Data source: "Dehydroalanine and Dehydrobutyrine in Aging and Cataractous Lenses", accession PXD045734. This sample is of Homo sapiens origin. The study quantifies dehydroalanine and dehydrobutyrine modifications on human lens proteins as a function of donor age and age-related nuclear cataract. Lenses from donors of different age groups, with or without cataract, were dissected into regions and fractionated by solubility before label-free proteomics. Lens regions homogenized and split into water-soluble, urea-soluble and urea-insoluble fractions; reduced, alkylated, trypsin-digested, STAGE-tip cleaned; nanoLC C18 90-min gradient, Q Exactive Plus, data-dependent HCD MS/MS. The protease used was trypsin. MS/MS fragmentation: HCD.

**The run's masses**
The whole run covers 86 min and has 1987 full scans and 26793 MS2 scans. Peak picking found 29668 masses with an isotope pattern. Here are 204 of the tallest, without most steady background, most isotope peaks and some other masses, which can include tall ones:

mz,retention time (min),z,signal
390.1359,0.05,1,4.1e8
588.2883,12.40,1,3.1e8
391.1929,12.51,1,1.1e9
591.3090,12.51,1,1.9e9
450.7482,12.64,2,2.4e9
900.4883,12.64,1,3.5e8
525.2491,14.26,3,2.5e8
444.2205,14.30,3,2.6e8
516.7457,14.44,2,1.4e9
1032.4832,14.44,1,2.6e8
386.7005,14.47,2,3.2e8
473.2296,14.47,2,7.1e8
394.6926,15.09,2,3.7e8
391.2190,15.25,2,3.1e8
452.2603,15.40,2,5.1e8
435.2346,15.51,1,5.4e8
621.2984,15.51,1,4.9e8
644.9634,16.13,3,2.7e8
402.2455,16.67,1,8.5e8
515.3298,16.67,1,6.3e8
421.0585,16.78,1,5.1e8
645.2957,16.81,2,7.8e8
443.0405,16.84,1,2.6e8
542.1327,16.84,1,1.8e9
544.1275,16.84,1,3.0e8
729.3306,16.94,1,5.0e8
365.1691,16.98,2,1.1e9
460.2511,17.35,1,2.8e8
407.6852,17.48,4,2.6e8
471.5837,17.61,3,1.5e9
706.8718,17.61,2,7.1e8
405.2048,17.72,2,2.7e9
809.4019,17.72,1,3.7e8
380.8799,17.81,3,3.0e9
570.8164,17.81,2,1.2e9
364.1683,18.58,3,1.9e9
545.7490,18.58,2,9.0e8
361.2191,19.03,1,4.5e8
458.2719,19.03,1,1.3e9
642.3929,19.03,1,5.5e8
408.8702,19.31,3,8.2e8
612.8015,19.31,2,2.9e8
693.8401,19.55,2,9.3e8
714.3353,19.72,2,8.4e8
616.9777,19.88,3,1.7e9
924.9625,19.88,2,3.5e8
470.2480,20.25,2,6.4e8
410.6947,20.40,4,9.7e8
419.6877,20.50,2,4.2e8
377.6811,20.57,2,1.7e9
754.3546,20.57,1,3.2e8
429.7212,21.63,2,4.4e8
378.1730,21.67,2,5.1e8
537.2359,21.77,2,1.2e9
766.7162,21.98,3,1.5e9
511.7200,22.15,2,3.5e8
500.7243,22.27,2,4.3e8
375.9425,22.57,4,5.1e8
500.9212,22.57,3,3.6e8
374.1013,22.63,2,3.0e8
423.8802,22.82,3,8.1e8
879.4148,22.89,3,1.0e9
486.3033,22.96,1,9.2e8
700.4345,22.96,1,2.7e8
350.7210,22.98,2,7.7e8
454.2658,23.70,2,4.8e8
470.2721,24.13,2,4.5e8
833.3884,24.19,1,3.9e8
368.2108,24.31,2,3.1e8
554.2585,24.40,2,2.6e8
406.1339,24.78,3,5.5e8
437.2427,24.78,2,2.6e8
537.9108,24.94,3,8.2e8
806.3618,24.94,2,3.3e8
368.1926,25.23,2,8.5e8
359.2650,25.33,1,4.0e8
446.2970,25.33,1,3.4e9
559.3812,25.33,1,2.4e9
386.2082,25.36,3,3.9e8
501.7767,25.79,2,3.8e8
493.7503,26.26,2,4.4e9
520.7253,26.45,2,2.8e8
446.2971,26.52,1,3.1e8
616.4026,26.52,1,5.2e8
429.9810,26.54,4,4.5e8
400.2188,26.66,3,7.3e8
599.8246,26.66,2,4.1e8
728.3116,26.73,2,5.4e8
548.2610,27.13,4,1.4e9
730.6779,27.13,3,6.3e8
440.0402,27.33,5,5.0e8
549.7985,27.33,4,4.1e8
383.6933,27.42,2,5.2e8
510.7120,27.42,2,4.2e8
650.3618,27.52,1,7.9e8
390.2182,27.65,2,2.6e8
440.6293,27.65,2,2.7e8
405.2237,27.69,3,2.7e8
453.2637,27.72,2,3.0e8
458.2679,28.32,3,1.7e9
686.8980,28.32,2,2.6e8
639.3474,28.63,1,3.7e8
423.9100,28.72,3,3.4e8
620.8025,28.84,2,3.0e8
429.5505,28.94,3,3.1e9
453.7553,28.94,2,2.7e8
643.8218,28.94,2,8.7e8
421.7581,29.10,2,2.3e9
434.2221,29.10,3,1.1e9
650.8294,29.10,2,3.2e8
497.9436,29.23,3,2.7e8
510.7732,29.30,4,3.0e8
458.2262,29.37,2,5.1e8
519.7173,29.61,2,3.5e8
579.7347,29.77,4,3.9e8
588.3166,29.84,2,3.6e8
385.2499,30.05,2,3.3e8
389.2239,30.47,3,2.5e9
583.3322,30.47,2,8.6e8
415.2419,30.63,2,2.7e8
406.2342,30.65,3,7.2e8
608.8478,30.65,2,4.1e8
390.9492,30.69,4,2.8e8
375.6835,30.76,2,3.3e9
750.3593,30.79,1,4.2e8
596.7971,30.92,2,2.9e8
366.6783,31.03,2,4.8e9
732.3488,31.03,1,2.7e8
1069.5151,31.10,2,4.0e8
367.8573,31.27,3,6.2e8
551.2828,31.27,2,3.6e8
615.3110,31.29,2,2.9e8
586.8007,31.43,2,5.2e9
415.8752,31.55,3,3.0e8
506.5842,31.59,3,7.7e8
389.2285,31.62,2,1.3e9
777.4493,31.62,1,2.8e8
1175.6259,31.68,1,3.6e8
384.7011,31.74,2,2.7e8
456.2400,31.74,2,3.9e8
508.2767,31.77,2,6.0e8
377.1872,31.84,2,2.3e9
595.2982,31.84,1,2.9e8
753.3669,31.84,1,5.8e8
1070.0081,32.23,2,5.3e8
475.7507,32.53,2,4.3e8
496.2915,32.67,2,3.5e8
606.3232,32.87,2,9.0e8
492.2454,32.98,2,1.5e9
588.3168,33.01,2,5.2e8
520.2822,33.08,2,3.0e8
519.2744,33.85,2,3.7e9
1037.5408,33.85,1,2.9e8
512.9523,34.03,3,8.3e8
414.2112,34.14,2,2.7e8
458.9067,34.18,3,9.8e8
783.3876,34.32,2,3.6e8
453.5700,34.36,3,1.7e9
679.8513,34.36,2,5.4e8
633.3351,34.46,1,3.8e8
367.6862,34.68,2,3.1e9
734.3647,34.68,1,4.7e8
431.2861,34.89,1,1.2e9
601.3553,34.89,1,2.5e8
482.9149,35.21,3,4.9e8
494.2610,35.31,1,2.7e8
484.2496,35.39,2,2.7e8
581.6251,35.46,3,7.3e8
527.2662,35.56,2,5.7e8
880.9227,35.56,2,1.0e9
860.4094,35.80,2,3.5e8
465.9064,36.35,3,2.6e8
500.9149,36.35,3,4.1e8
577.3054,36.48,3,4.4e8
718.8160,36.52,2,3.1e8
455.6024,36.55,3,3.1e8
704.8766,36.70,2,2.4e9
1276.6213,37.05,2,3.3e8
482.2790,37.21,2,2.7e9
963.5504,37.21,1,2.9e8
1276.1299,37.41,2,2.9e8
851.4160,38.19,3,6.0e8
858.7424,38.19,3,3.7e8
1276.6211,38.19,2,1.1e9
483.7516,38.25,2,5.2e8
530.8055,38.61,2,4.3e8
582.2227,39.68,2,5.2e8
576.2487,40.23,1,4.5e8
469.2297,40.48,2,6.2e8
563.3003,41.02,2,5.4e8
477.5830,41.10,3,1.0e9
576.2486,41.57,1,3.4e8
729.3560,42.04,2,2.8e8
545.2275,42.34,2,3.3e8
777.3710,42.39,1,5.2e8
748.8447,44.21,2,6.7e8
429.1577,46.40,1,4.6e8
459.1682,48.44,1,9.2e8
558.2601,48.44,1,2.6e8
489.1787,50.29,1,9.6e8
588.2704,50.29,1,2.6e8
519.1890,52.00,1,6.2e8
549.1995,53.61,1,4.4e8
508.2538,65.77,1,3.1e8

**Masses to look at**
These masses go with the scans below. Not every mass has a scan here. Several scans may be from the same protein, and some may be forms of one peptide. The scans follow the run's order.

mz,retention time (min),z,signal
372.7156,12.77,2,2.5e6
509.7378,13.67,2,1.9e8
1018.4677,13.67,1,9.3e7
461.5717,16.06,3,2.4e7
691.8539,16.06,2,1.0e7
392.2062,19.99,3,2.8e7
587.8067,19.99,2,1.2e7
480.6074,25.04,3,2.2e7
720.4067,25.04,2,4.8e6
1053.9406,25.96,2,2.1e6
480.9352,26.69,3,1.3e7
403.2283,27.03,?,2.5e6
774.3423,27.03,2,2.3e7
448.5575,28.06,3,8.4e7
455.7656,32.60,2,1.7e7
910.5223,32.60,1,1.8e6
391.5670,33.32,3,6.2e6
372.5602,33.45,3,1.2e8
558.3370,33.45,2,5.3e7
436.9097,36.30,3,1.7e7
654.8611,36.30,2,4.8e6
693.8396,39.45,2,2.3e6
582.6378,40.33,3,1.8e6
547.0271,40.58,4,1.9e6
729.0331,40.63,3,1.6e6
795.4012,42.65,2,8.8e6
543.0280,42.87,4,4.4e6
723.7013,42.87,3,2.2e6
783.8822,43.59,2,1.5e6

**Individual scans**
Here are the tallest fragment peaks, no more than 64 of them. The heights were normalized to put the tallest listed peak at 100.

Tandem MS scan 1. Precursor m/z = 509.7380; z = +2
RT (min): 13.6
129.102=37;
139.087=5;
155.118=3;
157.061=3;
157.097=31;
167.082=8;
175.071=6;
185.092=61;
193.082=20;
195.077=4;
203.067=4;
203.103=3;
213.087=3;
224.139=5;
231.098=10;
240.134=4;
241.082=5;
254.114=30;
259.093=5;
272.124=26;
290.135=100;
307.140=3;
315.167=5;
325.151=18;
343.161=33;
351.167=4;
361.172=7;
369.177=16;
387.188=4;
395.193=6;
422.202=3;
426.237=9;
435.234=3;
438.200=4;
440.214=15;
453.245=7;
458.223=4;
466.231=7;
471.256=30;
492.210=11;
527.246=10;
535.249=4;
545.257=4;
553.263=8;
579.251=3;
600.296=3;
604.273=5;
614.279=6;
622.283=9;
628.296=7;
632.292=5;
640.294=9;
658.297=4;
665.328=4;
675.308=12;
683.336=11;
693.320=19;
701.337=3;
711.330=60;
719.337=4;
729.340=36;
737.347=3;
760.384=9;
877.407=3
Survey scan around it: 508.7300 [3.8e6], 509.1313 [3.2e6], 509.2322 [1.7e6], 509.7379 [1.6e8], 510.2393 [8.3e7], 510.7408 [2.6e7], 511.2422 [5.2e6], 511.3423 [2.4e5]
Peptide: TSTAPSSPGVD [98%]
From: Catenin delta-2 (CTNND2, Q9UQB3)
Peaks accounted for:
mz,ion
387.188,y4
658.297,y7
290.135,b3
361.172,b4
458.223,b5
545.257,b6
632.292,b7
729.340,b8
369.177,y4-H2O
640.294,y7-H2O
272.124,b3-H2O
343.161,b4-H2O
440.214,b5-H2O
527.246,b6-H2O
614.279,b7-H2O
711.330,b8-H2O
129.102,int GV-CO
157.061,int SS-H2O
157.097,int GV
167.082,int PS-H2O
175.071,int SS
185.092,int PS

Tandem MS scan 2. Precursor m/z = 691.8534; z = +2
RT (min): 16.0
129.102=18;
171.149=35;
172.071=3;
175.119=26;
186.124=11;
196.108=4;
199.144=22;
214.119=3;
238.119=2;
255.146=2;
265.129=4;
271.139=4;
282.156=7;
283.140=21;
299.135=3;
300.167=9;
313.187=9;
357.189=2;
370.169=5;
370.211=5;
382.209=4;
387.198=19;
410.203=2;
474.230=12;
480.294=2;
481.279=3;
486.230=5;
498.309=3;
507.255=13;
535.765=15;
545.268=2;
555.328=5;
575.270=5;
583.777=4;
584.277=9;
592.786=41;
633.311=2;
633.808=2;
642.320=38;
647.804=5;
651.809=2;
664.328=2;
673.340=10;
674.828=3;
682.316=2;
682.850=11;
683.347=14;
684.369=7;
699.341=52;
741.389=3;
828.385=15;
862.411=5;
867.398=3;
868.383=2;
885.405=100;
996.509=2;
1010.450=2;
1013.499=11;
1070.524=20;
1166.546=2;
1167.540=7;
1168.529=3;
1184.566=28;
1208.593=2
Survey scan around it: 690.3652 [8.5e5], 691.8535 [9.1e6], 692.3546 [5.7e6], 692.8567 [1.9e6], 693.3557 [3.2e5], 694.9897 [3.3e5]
Peptide: VVNGKGEGPASPDR [99%]
From: Neuronal cell adhesion molecule (NRCAM, Q92823)
Peaks accounted for:
mz,ion
175.119,y1
387.198,y3
474.230,y4
545.268,y5
642.320,y6
699.341,y7
828.385,y8
885.405,y9
1013.499,y10
507.255,y10²⁺
1070.524,y11
535.765,y11²⁺
1184.566,y12
592.786,y12²⁺
199.144,b2
313.187,b3
370.211,b4
498.309,b5
555.328,b6
684.369,b7
741.389,b8
996.509,b11
1208.593,b13
370.169,y3-NH3
682.316,y7-NH3
867.398,y9-H2O
868.383,y9-NH3
1166.546,y12-H2O
1167.540,y12-NH3
583.777,y12-H2O²⁺
584.277,y12-NH3²⁺
633.311,y13-H2O²⁺
633.808,y13-NH3²⁺
480.294,b5-H2O
481.279,b5-NH3
171.149,a2
682.850,precursor-H2O²⁺
683.347,precursor-NH3²⁺
172.071,int NG
186.124,int GK
214.119,int VN
271.139,int VNG
300.167,int NGK
357.189,int NGKG

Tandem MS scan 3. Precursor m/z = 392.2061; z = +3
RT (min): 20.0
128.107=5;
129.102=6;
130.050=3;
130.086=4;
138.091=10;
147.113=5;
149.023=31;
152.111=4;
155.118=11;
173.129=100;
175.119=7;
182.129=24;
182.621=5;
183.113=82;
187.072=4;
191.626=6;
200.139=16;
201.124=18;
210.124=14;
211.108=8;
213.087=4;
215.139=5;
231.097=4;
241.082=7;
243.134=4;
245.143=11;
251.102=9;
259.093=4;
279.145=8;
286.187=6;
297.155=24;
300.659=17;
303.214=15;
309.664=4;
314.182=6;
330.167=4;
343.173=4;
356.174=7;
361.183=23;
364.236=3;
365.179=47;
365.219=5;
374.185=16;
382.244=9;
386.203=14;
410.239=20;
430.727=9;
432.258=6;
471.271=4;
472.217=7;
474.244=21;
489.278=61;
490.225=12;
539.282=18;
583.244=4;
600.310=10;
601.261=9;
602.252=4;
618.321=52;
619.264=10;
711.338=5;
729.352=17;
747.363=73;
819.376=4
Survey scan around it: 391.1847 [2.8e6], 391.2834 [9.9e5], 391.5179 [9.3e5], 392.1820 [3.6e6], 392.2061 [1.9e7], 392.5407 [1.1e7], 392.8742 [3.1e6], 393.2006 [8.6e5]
Peptide: QVSIEEGERK [99%]
From: Ras-related protein Rab-6A (RAB6A, P20340) (or a close relative)
Peaks accounted for:
mz,ion
147.113,y1
303.214,y2
152.111,y2²⁺
432.258,y3
489.278,y4
245.143,y4²⁺
618.321,y5
309.664,y5²⁺
747.363,y6
374.185,y6²⁺
430.727,y7²⁺
474.244,y8²⁺
129.102,y1-H2O
130.086,y1-NH3
286.187,y2-NH3
471.271,y4-H2O
600.310,y5-H2O
300.659,y5-H2O²⁺
729.352,y6-H2O
365.179,y6-H2O²⁺
210.124,b2-H2O
211.108,b2-NH3
297.155,b3-H2O
410.239,b4-H2O
539.282,b5-H2O
200.139,a2
386.203,precursor-H2O³⁺
173.129,int SI-CO
183.113,int SI-H2O
187.072,int EG
201.124,int SI
215.139,int IE-CO
231.097,int EE-CO
241.082,int EE-H2O
243.134,int IE
259.093,int EE
330.167,int SIE
343.173,int GER
472.217,int EGER

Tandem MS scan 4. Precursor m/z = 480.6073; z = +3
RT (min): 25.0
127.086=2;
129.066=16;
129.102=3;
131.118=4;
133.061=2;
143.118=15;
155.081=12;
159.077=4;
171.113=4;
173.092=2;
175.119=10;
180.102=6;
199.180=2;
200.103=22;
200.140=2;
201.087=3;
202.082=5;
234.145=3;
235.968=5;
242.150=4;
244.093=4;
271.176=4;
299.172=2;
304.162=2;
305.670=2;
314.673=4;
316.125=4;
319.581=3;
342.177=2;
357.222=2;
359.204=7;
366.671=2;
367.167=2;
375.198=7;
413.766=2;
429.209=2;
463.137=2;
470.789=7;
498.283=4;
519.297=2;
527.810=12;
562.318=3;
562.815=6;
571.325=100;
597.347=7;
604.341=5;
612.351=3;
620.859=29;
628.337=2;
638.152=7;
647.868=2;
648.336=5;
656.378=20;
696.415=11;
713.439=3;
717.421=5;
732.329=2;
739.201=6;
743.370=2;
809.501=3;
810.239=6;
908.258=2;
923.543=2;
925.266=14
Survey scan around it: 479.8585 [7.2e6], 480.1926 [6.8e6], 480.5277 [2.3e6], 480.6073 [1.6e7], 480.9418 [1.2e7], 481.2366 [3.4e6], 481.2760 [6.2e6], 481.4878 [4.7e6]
Peptide: GAAVSNNIVVRPSR [99%]
From: Neuronal cell adhesion molecule (NRCAM, Q92823)
Peaks accounted for:
mz,ion
175.119,y1
359.204,y3
713.439,y6
357.222,y6²⁺
413.766,y7²⁺
470.789,y8²⁺
527.810,y9²⁺
571.325,y10²⁺
620.859,y11²⁺
656.378,y12²⁺
129.066,b2
200.103,b3
299.172,b4
342.177,y3-NH3
498.283,y4-NH3
597.347,y5-NH3
696.415,y6-NH3
809.501,y7-NH3
923.543,y8-NH3
519.297,y9-NH3²⁺
562.318,y10-H2O²⁺
562.815,y10-NH3²⁺
612.351,y11-NH3²⁺
647.868,y12-NH3²⁺
271.176,a4
143.118,int AV-CO
171.113,int AV
202.082,int SN
242.150,int AAV
316.125,int SNN
429.209,int SNNI

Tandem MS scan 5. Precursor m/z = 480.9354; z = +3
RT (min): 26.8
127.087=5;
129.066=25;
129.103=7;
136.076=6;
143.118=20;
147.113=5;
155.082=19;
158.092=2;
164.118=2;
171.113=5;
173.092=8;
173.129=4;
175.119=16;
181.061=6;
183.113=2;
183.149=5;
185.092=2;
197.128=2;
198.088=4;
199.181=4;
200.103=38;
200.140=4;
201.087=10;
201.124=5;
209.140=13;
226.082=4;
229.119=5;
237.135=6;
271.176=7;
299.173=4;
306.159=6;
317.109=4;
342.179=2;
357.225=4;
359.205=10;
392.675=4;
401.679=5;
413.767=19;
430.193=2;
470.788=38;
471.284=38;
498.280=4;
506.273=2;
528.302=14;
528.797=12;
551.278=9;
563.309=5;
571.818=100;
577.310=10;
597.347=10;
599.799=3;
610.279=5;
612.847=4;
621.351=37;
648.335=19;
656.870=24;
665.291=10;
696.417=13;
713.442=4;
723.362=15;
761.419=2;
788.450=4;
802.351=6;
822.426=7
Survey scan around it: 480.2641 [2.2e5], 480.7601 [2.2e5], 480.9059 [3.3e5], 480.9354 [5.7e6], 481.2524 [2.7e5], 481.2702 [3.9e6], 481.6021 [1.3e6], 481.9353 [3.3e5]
Compared with scan 4, the neutral mass is about 0.98 Da heavier. Recurring here: that scan's b3, b4, y1, y3, y6, y6²⁺, y7²⁺ and y8²⁺. Shifted by that mass, divided by the ion's charge: scan 4's y9²⁺ to 528.302, y10²⁺ to 571.818, y11²⁺ to 621.351, y12²⁺ to 656.870.
Peptide: GAAVSN(+0.98)NIVVRPSR [80%] or GAAVSNN(+0.98)IVVRPSR [15%]
From: Neuronal cell adhesion molecule (NRCAM, Q92823)
Peaks accounted for, assuming the first:
mz,ion
175.119,y1
359.205,y3
713.442,y6
357.225,y6²⁺
413.767,y7²⁺
470.788,y8²⁺
528.302,y9²⁺
571.818,y10²⁺
621.351,y11²⁺
656.870,y12²⁺
129.066,b2
200.103,b3
299.173,b4
158.092,y1-NH3
342.179,y3-NH3
498.280,y4-NH3
597.347,y5-NH3
696.417,y6-NH3
563.309,y10-NH3²⁺
271.176,a4
143.118,int AV-CO
171.113,int AV
185.092,int PS
317.109,int SN(+0.98)N
430.193,int SN(+0.98)NI

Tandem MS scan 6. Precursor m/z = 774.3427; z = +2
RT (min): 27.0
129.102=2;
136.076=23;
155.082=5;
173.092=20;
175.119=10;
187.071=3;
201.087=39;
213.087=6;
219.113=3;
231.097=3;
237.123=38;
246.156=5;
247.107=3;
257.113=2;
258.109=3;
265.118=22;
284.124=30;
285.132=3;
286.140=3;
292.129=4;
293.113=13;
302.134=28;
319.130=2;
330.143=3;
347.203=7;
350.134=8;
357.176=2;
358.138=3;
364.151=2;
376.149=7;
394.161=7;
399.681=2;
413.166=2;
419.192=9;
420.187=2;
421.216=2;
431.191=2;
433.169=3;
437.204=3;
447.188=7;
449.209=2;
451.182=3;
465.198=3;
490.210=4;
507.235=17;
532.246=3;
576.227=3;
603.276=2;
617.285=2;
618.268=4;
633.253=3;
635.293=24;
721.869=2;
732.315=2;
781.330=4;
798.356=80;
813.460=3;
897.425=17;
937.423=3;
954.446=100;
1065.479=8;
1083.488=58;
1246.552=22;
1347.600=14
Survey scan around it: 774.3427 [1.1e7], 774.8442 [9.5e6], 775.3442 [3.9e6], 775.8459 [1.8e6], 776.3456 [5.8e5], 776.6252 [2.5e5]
Peptide: AETYEGVYQC(+57.02)TAR [99%]
From: Neuronal cell adhesion molecule (NRCAM, Q92823)
Peaks accounted for:
mz,ion
175.119,y1
246.156,y2
347.203,y3
507.235,y4
635.293,y5
798.356,y6
399.681,y6²⁺
897.425,y7
954.446,y8
1083.488,y9
1246.552,y10
1347.600,y11
201.087,b2
302.134,b3
465.198,b4
490.210,y4-NH3
617.285,y5-H2O
618.268,y5-NH3
781.330,y6-NH3
937.423,y8-NH3
1065.479,y9-H2O
284.124,b3-H2O
447.188,b4-H2O
576.227,b5-H2O
633.253,b6-H2O
732.315,b7-H2O
173.092,a2
437.204,a4
187.071,int EG
213.087,int ET-H2O
231.097,int ET
237.123,int TY-CO
247.107,int TY-H2O
265.118,int TY
286.140,int EGV
292.129,int YQ
293.113,int YE
350.134,int YEG
376.149,int ETY-H2O
394.161,int ETY
451.182,int TYEG
136.076,Y immonium

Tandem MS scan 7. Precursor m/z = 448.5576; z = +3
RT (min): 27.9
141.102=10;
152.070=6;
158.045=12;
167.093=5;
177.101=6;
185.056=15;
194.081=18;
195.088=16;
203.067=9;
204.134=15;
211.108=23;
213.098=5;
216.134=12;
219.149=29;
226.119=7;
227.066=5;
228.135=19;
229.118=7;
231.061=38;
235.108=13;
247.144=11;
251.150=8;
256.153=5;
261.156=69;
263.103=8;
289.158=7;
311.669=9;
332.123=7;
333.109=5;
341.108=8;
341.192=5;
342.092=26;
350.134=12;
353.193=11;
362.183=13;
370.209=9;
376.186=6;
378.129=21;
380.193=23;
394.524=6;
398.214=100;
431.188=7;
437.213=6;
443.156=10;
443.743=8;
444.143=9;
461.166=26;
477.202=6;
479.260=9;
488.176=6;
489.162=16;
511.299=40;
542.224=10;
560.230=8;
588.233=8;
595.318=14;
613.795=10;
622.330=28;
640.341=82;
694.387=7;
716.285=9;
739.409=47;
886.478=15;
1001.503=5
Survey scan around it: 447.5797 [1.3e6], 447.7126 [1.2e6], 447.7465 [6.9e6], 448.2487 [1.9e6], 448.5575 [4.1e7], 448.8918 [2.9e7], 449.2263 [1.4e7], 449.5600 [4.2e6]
Peptide: TM(+15.99)ENLVELHNK [99%]
From: Tubby-related protein 3 (TULP3, O75386)
Peaks accounted for:
mz,ion
261.156,y2
398.214,y3
511.299,y4
256.153,y4²⁺
640.341,y5
739.409,y6
370.209,y6²⁺
378.129,b3
622.330,y5-H2O
311.669,y5-H2O²⁺
588.233,b5-NH3
350.134,a3
211.108,int VE-H2O
228.135,int NL
229.118,int VE
251.150,int LH
362.183,int ELH-H2O
380.193,int ELH
479.260,int VELH

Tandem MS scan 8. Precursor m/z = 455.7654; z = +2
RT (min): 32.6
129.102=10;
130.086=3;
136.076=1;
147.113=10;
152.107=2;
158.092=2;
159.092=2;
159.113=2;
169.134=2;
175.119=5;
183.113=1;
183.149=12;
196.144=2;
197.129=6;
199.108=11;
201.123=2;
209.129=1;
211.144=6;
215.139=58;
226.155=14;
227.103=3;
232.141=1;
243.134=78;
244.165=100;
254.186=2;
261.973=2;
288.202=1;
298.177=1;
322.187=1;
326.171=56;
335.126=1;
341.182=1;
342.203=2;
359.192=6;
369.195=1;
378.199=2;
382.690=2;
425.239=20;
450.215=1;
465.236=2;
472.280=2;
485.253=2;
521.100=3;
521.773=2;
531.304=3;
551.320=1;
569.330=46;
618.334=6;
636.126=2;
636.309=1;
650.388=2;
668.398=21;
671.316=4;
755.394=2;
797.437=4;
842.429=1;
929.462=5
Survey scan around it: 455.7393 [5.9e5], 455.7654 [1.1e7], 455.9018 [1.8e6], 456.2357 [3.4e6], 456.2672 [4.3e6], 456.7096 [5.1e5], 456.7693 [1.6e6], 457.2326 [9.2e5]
Peptide: LEVPLDPK [99%]
From: Neuronal cell adhesion molecule (NRCAM, Q92823)
Peaks accounted for:
mz,ion
147.113,y1
244.165,y2
359.192,y3
472.280,y4
569.330,y5
668.398,y6
797.437,y7
243.134,b2
342.203,b3
129.102,y1-H2O
130.086,y1-NH3
226.155,y2-H2O
341.182,y3-H2O
551.320,y5-H2O
650.388,y6-H2O
215.139,a2
169.134,int VP-CO
183.149,int PL-CO
197.129,int VP
211.144,int PL
326.171,int EVP
425.239,int VPLD

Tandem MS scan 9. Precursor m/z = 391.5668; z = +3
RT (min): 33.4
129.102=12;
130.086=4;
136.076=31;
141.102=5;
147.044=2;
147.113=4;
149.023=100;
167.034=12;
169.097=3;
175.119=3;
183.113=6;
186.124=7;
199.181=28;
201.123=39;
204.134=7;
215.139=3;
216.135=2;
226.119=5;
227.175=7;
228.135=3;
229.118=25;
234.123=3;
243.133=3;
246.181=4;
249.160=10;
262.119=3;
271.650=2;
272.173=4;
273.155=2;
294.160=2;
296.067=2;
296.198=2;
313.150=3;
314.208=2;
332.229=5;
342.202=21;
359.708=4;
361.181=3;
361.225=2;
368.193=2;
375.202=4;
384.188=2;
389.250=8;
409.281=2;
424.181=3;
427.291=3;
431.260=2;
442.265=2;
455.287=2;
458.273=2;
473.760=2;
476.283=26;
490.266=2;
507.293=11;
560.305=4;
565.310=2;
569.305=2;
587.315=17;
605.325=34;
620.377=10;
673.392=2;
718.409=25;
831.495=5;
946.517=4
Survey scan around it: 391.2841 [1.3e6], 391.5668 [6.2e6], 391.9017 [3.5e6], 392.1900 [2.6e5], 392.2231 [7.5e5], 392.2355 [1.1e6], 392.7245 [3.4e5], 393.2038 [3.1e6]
Peptide: ILDLIESGK(+57.02)K [75%]
From: Aldehyde dehydrogenase 1A1 (ALDH1A1, P00352), if the peptide is right
Peaks accounted for:
mz,ion
147.113,y1
332.229,y2
389.250,y3
476.283,y4
605.325,y5
718.409,y6
359.708,y6²⁺
831.495,y7
946.517,y8
473.760,y8²⁺
227.175,b2
342.202,b3
455.287,b4
129.102,y1-H2O
130.086,y1-NH3
458.273,y4-H2O
587.315,y5-H2O
294.160,y5-H2O²⁺
199.181,a2
314.208,a3
427.291,a4

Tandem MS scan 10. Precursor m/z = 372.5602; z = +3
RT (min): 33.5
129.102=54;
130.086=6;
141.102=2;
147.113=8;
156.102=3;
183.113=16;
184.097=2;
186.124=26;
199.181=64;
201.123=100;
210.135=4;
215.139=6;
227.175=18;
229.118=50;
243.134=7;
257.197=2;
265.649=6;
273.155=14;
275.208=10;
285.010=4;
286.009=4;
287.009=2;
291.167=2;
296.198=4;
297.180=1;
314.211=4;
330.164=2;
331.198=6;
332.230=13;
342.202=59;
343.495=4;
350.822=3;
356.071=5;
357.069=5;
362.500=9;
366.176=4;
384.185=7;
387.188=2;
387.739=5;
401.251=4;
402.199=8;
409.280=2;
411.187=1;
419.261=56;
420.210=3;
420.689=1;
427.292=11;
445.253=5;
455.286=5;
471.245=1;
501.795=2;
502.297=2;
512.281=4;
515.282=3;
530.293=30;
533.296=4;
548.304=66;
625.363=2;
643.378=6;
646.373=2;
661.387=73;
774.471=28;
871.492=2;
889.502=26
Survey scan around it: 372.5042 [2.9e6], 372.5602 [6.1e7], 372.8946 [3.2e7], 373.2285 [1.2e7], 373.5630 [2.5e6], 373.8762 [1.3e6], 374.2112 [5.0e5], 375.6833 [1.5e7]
Peptide: ILDLIESGKK [99%]
From: Aldehyde dehydrogenase 1A1 (ALDH1A1, P00352)
Peaks accounted for:
mz,ion
147.113,y1
275.208,y2
332.230,y3
419.261,y4
210.135,y4²⁺
548.304,y5
661.387,y6
331.198,y6²⁺
774.471,y7
387.739,y7²⁺
889.502,y8
445.253,y8²⁺
501.795,y9²⁺
227.175,b2
342.202,b3
455.286,b4
129.102,y1-H2O
130.086,y1-NH3
257.197,y2-H2O
401.251,y4-H2O
530.293,y5-H2O
265.649,y5-H2O²⁺
643.378,y6-H2O
871.492,y8-H2O
199.181,a2
314.211,a3
427.292,a4
186.124,int GK
201.123,int LD-CO
215.139,int IE-CO
229.118,int LD
243.134,int IE
273.155,int SGK
330.164,int IES
387.188,int IESG
402.199,int ESGK
471.245,int DLIE
502.297,y9²⁺ 13C

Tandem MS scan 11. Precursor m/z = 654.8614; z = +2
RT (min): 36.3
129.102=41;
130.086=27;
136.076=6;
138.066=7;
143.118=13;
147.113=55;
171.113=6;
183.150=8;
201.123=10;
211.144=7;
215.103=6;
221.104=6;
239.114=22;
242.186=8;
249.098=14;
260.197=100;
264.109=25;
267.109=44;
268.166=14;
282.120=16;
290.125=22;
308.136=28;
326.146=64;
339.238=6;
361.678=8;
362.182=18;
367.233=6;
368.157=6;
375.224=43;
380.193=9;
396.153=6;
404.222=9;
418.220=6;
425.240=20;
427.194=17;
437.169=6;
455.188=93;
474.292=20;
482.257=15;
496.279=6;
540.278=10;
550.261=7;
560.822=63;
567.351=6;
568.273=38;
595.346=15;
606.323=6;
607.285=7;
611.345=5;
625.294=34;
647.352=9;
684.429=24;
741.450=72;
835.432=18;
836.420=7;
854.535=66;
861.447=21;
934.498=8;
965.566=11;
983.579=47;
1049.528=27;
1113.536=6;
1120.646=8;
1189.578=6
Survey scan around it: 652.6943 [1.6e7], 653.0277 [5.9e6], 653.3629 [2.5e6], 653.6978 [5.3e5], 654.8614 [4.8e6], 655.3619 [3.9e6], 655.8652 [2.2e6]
Peptide: STHELGPLVDLK [99%]
From: Neuronal cell adhesion molecule (NRCAM, Q92823)
Peaks accounted for:
mz,ion
147.113,y1
260.197,y2
375.224,y3
474.292,y4
684.429,y6
741.450,y7
854.535,y8
983.579,y9
1120.646,y10
560.822,y10²⁺
611.345,y11²⁺
326.146,b3
455.188,b4
568.273,b5
625.294,b6
361.678,b7²⁺
835.432,b8
418.220,b8²⁺
934.498,b9
1049.528,b10
129.102,y1-H2O
130.086,y1-NH3
242.186,y2-H2O
965.566,y9-H2O
308.136,b3-H2O
550.261,b5-H2O
607.285,b6-H2O
427.194,a4
540.278,a5
143.118,int LG-CO
171.113,int LG
183.150,int PL-CO
211.144,int PL
215.103,int VD
221.104,int TH-H2O
239.114,int TH
249.098,int HE-H2O
267.109,int HE
268.166,int LGP
362.182,int HEL-H2O
367.233,int GPLV
368.157,int THE
380.193,int HEL
425.240,int PLVD

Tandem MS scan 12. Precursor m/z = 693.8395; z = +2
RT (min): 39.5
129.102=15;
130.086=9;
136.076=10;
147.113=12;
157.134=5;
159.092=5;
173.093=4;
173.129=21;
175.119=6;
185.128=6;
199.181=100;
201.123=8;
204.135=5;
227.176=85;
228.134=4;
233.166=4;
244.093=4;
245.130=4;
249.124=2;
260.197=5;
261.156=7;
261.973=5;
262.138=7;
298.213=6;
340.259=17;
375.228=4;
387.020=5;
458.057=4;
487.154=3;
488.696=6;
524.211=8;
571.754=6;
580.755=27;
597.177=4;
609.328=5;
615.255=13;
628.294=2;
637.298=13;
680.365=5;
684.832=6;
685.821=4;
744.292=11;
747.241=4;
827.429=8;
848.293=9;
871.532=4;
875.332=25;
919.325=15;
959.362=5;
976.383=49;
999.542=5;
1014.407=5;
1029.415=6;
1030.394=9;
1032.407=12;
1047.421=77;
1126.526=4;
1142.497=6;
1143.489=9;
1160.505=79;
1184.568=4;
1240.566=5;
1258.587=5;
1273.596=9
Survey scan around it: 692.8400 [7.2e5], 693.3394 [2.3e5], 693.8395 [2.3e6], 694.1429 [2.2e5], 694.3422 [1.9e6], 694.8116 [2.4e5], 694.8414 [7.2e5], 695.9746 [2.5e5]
Peptide: LLLATMESMNGGK and a sodium ion in place of a proton (+21.982 Da), position not fixed by the fragments [90%]
From: Aldehyde dehydrogenase 1A1 (ALDH1A1, P00352)
Peaks accounted for:
mz,ion
147.113,y1
204.135,y2
261.156,y3
744.292,y7
875.332,y8
976.383,y9
488.696,y9²⁺
1047.421,y10
524.211,y10²⁺
1160.505,y11
580.755,y11²⁺
1273.596,y12
637.298,y12²⁺
227.176,b2
340.259,b3
1126.526,b10
1240.566,b12
129.102,y1-H2O
130.086,y1-NH3
959.362,y9-NH3
1029.415,y10-H2O
1030.394,y10-NH3
1142.497,y11-H2O
1143.489,y11-NH3
571.754,y11-H2O²⁺
628.294,y12-H2O²⁺
199.181,a2
684.832,precursor-H2O²⁺
157.134,int LA-CO
173.093,int AT
185.128,int LA
298.213,int LLA

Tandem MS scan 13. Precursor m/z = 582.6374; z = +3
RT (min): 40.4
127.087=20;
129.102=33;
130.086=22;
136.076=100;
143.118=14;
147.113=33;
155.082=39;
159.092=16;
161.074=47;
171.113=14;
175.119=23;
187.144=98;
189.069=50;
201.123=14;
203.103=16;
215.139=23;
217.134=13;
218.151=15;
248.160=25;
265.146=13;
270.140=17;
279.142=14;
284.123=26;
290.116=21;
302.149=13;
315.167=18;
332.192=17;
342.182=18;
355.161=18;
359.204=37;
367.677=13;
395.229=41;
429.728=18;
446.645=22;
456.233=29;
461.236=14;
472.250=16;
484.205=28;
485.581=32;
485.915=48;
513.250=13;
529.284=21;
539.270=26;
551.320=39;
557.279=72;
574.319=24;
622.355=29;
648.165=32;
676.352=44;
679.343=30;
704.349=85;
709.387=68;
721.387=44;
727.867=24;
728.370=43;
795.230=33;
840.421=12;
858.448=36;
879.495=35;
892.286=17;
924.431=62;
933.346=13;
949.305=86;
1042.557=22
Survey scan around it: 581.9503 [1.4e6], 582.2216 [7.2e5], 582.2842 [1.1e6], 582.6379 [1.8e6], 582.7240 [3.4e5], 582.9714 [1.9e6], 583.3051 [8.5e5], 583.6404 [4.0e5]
Peptide: RANNTFYGLSAGVFTK [99%]
From: Aldehyde dehydrogenase 1A1 (ALDH1A1, P00352)
Peaks accounted for:
mz,ion
147.113,y1
248.160,y2
395.229,y3
551.320,y5
622.355,y6
709.387,y7
879.495,y9
1042.557,y10
456.233,b4
557.279,b5
279.142,b5²⁺
704.349,b6
924.431,b8
129.102,y1-H2O
130.086,y1-NH3
539.270,b5-H2O
270.140,b5-H2O²⁺
529.284,a5
676.352,a6
315.167,int SAGV
136.076,Y immonium

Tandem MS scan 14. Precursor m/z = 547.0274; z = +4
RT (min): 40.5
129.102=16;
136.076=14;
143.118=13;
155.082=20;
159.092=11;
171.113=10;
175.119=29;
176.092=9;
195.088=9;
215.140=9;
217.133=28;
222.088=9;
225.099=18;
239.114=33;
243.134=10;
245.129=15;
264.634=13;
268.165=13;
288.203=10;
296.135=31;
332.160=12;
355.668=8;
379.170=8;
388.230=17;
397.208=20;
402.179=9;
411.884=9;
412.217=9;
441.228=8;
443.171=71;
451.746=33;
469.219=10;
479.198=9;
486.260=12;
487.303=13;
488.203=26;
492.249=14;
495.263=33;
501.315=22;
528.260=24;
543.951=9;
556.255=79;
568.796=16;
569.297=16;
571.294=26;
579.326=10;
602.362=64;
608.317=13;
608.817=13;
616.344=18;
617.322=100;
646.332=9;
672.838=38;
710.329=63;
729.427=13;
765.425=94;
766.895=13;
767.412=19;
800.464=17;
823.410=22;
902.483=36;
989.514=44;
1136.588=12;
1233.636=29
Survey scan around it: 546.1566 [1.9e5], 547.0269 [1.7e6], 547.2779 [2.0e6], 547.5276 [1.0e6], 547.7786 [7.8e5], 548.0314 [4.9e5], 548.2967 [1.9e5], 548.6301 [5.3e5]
Peptide: THGM(+15.99)LPGLEPFSHYTLNVR [99%]
From: Neuronal cell adhesion molecule (NRCAM, Q92823)
Peaks accounted for:
mz,ion
175.119,y1
388.230,y3
501.315,y4
602.362,y5
765.425,y6
902.483,y7
451.746,y7²⁺
989.514,y8
495.263,y8²⁺
1136.588,y9
568.796,y9²⁺
1233.636,y10
617.322,y10²⁺
411.884,y10³⁺
766.895,y13²⁺
543.951,y14³⁺
239.114,b2
296.135,b3
443.171,b4
222.088,b4²⁺
556.255,b5
710.329,b7
355.668,b7²⁺
823.410,b8
486.260,y8-H2O²⁺
608.317,y10-H2O²⁺
672.838,y11-H2O²⁺
379.170,b4-CH4SO
646.332,b7-CH4SO
528.260,a5
143.118,int GL-CO
155.082,int PG
171.113,int GL
195.088,int HG
215.140,int TL
217.133,int PF-CO
225.099,int SH
243.134,int LE
245.129,int PF
268.165,int LPG
332.160,int PFS
397.208,int PGLE
402.179,int HYT
469.219,int PFSH
492.249,int YTLN
136.076,Y immonium
412.217,y10³⁺ 13C
569.297,y9²⁺ 13C
608.817,y10-H2O²⁺ 13C

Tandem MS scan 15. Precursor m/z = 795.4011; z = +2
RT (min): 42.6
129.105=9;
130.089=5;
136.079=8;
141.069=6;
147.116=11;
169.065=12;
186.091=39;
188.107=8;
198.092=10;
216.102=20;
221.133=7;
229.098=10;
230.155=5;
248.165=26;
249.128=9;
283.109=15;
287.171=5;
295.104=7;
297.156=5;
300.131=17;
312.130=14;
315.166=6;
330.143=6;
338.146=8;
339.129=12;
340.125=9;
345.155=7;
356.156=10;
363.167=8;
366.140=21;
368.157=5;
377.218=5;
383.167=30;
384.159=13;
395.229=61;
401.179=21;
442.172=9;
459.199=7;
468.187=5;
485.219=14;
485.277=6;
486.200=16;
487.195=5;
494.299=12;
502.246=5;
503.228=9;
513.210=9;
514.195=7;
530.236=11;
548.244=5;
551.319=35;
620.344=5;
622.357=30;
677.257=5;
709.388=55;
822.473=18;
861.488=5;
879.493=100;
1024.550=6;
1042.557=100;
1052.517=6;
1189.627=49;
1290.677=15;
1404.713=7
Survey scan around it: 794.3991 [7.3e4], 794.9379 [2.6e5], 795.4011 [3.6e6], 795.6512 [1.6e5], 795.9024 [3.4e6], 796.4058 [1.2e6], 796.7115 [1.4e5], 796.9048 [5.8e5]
Against scan 13, the neutral mass is about 156.10 Da lighter. Recurring here: that scan's y3, y5, y6, y7, y9 and y10. Moved by the same mass: that scan's b4 to 300.131 (b3 here), b5 to 401.179 (b4 here), b6 to 548.244 (b5 here).
Peptide: ANNTFYGLSAGVFTK [99%]
From: Aldehyde dehydrogenase 1A1 (ALDH1A1, P00352)
Peaks accounted for:
mz,ion
395.229,y3
494.299,y4
551.319,y5
622.357,y6
709.388,y7
822.473,y8
879.493,y9
1042.557,y10
1189.627,y11
1290.677,y12
1404.713,y13
300.131,b3
401.179,b4
548.244,b5
377.218,y3-H2O
861.488,y9-H2O
1024.550,y10-H2O
383.167,b4-H2O
530.236,b5-H2O
312.130,int NNT-H2O
315.166,int SAGV
330.143,int NNT
345.155,int NTF-H2O
363.167,int NTF

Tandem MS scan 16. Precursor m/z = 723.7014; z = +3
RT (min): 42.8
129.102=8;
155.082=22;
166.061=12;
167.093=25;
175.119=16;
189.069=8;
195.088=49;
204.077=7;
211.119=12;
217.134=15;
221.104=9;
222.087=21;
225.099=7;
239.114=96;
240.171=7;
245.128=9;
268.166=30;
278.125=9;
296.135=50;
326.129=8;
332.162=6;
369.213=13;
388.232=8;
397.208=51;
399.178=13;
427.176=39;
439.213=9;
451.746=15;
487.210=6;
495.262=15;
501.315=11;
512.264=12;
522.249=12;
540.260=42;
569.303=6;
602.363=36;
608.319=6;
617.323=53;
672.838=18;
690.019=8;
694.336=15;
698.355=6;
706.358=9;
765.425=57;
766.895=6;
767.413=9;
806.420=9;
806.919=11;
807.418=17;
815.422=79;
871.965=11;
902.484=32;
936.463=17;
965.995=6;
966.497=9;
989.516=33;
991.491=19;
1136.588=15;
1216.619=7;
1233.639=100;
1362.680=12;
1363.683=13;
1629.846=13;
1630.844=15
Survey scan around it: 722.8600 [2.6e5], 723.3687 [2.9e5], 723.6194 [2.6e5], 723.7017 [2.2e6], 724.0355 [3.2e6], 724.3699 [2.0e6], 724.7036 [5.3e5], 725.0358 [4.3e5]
Relative to scan 14, this peptide measures about 16.00 Da lighter. Shared peaks include that scan's y7, y7²⁺, y8, y8²⁺, y9, y10, y10²⁺ and y13²⁺. Shifted by that mass: scan 14's b4 to 427.176, b5 to 540.260, b7 to 694.336, b8 to 807.418.
Peptide: THGMLPGLEPFSHYTLNVR [99%]
From: Neuronal cell adhesion molecule (NRCAM, Q92823)
Peaks accounted for:
mz,ion
175.119,y1
388.232,y3
501.315,y4
602.363,y5
765.425,y6
902.484,y7
451.746,y7²⁺
989.516,y8
495.262,y8²⁺
1136.588,y9
1233.639,y10
617.323,y10²⁺
1362.680,y11
766.895,y13²⁺
1629.846,y14
815.422,y14²⁺
871.965,y15²⁺
965.995,y17²⁺
690.019,y18³⁺
239.114,b2
296.135,b3
427.176,b4
540.260,b5
694.336,b7
807.418,b8
936.463,b9
1216.619,y10-NH3
608.319,y10-H2O²⁺
672.838,y11-H2O²⁺
806.420,y14-H2O²⁺
221.104,b2-H2O
278.125,b3-H2O
522.249,b5-H2O
211.119,a2
399.178,a4
512.264,a5
155.082,int PG
167.093,int HG-CO
189.069,int GM
195.088,int HG
217.134,int PF-CO
225.099,int SH
245.128,int PF
268.166,int LPG
326.129,int HGM
332.162,int PFS
397.208,int PGLE
439.213,int HGML
806.919,y14-H2O²⁺ 13C
966.497,y17²⁺ 13C
1363.683,y11 13C
1630.844,y14 13C

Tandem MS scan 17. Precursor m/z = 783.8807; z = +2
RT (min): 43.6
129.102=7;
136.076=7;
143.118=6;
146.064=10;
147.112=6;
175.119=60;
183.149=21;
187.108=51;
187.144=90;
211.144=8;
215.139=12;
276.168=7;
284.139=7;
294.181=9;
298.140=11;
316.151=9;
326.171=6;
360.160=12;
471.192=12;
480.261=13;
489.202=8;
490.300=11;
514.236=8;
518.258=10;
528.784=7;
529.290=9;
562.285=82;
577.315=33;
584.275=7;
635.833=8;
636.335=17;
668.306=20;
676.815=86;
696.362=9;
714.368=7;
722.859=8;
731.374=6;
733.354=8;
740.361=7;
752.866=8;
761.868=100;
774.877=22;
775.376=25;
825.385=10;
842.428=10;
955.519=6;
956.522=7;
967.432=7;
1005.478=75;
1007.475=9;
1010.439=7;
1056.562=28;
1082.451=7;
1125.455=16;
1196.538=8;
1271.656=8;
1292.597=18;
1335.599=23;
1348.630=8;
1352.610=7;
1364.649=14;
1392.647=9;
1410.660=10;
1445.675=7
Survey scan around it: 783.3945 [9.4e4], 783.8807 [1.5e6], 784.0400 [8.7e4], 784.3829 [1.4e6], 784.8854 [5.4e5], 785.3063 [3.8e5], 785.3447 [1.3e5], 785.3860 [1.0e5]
Peptide: TIPIDGNFFTYTR with a sodium ion in place of a proton (+21.982 Da) (unlocalised) [40%]
From: Aldehyde dehydrogenase 1A1 (ALDH1A1, P00352), if the peptide is right
Peaks accounted for:
mz,ion
175.119,y1
276.168,y2
1005.478,y8
1352.610,y11
676.815,y11²⁺
215.139,b2
562.285,b5
733.354,b7
1392.647,b12
1125.455,y9-NH3
1335.599,y11-NH3
668.306,y11-NH3²⁺
294.181,b3-H2O
187.144,a2
1364.649,a12
774.877,precursor-H2O²⁺
775.376,precursor-NH3²⁺
183.149,int IP-CO
211.144,int IP
136.076,Y immonium

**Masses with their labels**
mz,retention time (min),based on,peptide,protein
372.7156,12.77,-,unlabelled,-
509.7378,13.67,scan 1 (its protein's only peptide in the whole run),TSTAPSSPGVD,CTNND2 (rests on one peptide)
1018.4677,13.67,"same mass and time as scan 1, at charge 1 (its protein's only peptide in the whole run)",TSTAPSSPGVD,CTNND2 (rests on one peptide)
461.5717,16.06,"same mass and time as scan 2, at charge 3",VVNGKGEGPASPDR,NRCAM
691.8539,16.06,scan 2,VVNGKGEGPASPDR,NRCAM
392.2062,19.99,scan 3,QVSIEEGERK,RAB6A (or a close relative)
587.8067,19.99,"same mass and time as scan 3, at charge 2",QVSIEEGERK,RAB6A (or a close relative)
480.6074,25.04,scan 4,GAAVSNNIVVRPSR,NRCAM
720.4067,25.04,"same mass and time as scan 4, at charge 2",GAAVSNNIVVRPSR,NRCAM
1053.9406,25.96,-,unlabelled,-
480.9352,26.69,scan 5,GAAVSN(+0.98)NIVVRPSR (site uncertain),NRCAM
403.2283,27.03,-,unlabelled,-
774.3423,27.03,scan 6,AETYEGVYQC(+57.02)TAR,NRCAM
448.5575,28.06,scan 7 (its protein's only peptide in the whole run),TM(+15.99)ENLVELHNK,TULP3 (rests on one peptide)
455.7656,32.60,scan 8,LEVPLDPK,NRCAM
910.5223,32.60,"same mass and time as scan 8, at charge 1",LEVPLDPK,NRCAM
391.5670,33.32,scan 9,ILDLIESGK(+57.02)K (uncertain),"ALDH1A1, if the peptide is right"
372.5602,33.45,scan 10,ILDLIESGKK,ALDH1A1
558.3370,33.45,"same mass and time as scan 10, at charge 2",ILDLIESGKK,ALDH1A1
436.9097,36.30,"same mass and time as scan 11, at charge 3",STHELGPLVDLK,NRCAM
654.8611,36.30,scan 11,STHELGPLVDLK,NRCAM
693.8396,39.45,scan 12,LLLATMESMNGGK with a sodium ion in place of a proton (+21.982 Da) (unlocalised),ALDH1A1
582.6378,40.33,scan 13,RANNTFYGLSAGVFTK,ALDH1A1
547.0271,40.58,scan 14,THGM(+15.99)LPGLEPFSHYTLNVR,NRCAM
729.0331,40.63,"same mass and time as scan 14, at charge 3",THGM(+15.99)LPGLEPFSHYTLNVR,NRCAM
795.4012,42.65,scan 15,ANNTFYGLSAGVFTK,ALDH1A1
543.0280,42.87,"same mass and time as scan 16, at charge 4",THGMLPGLEPFSHYTLNVR,NRCAM
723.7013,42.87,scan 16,THGMLPGLEPFSHYTLNVR,NRCAM
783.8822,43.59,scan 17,"TIPIDGNFFTYTR, carrying a sodium ion in place of a proton (+21.982 Da) at an undetermined site (only a guess)","ALDH1A1, if the peptide is right"

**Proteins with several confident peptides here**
- Scans 2, 4, 5, 6, 8, 11, 14 and 16: 6 peptides of Neuronal cell adhesion molecule (NRCAM, Q92823). These scans cover residues 30-37, 114-126, 130-143, 911-943 and 994-1005 of its 1304 residues.
- Scans 10, 12, 13 and 15: 4 peptides of Aldehyde dehydrogenase 1A1 (ALDH1A1, P00352). These scans cover residues 101-113, 354-363 and 420-435 of its 501 residues. Scans 9 and 17 may belong here too.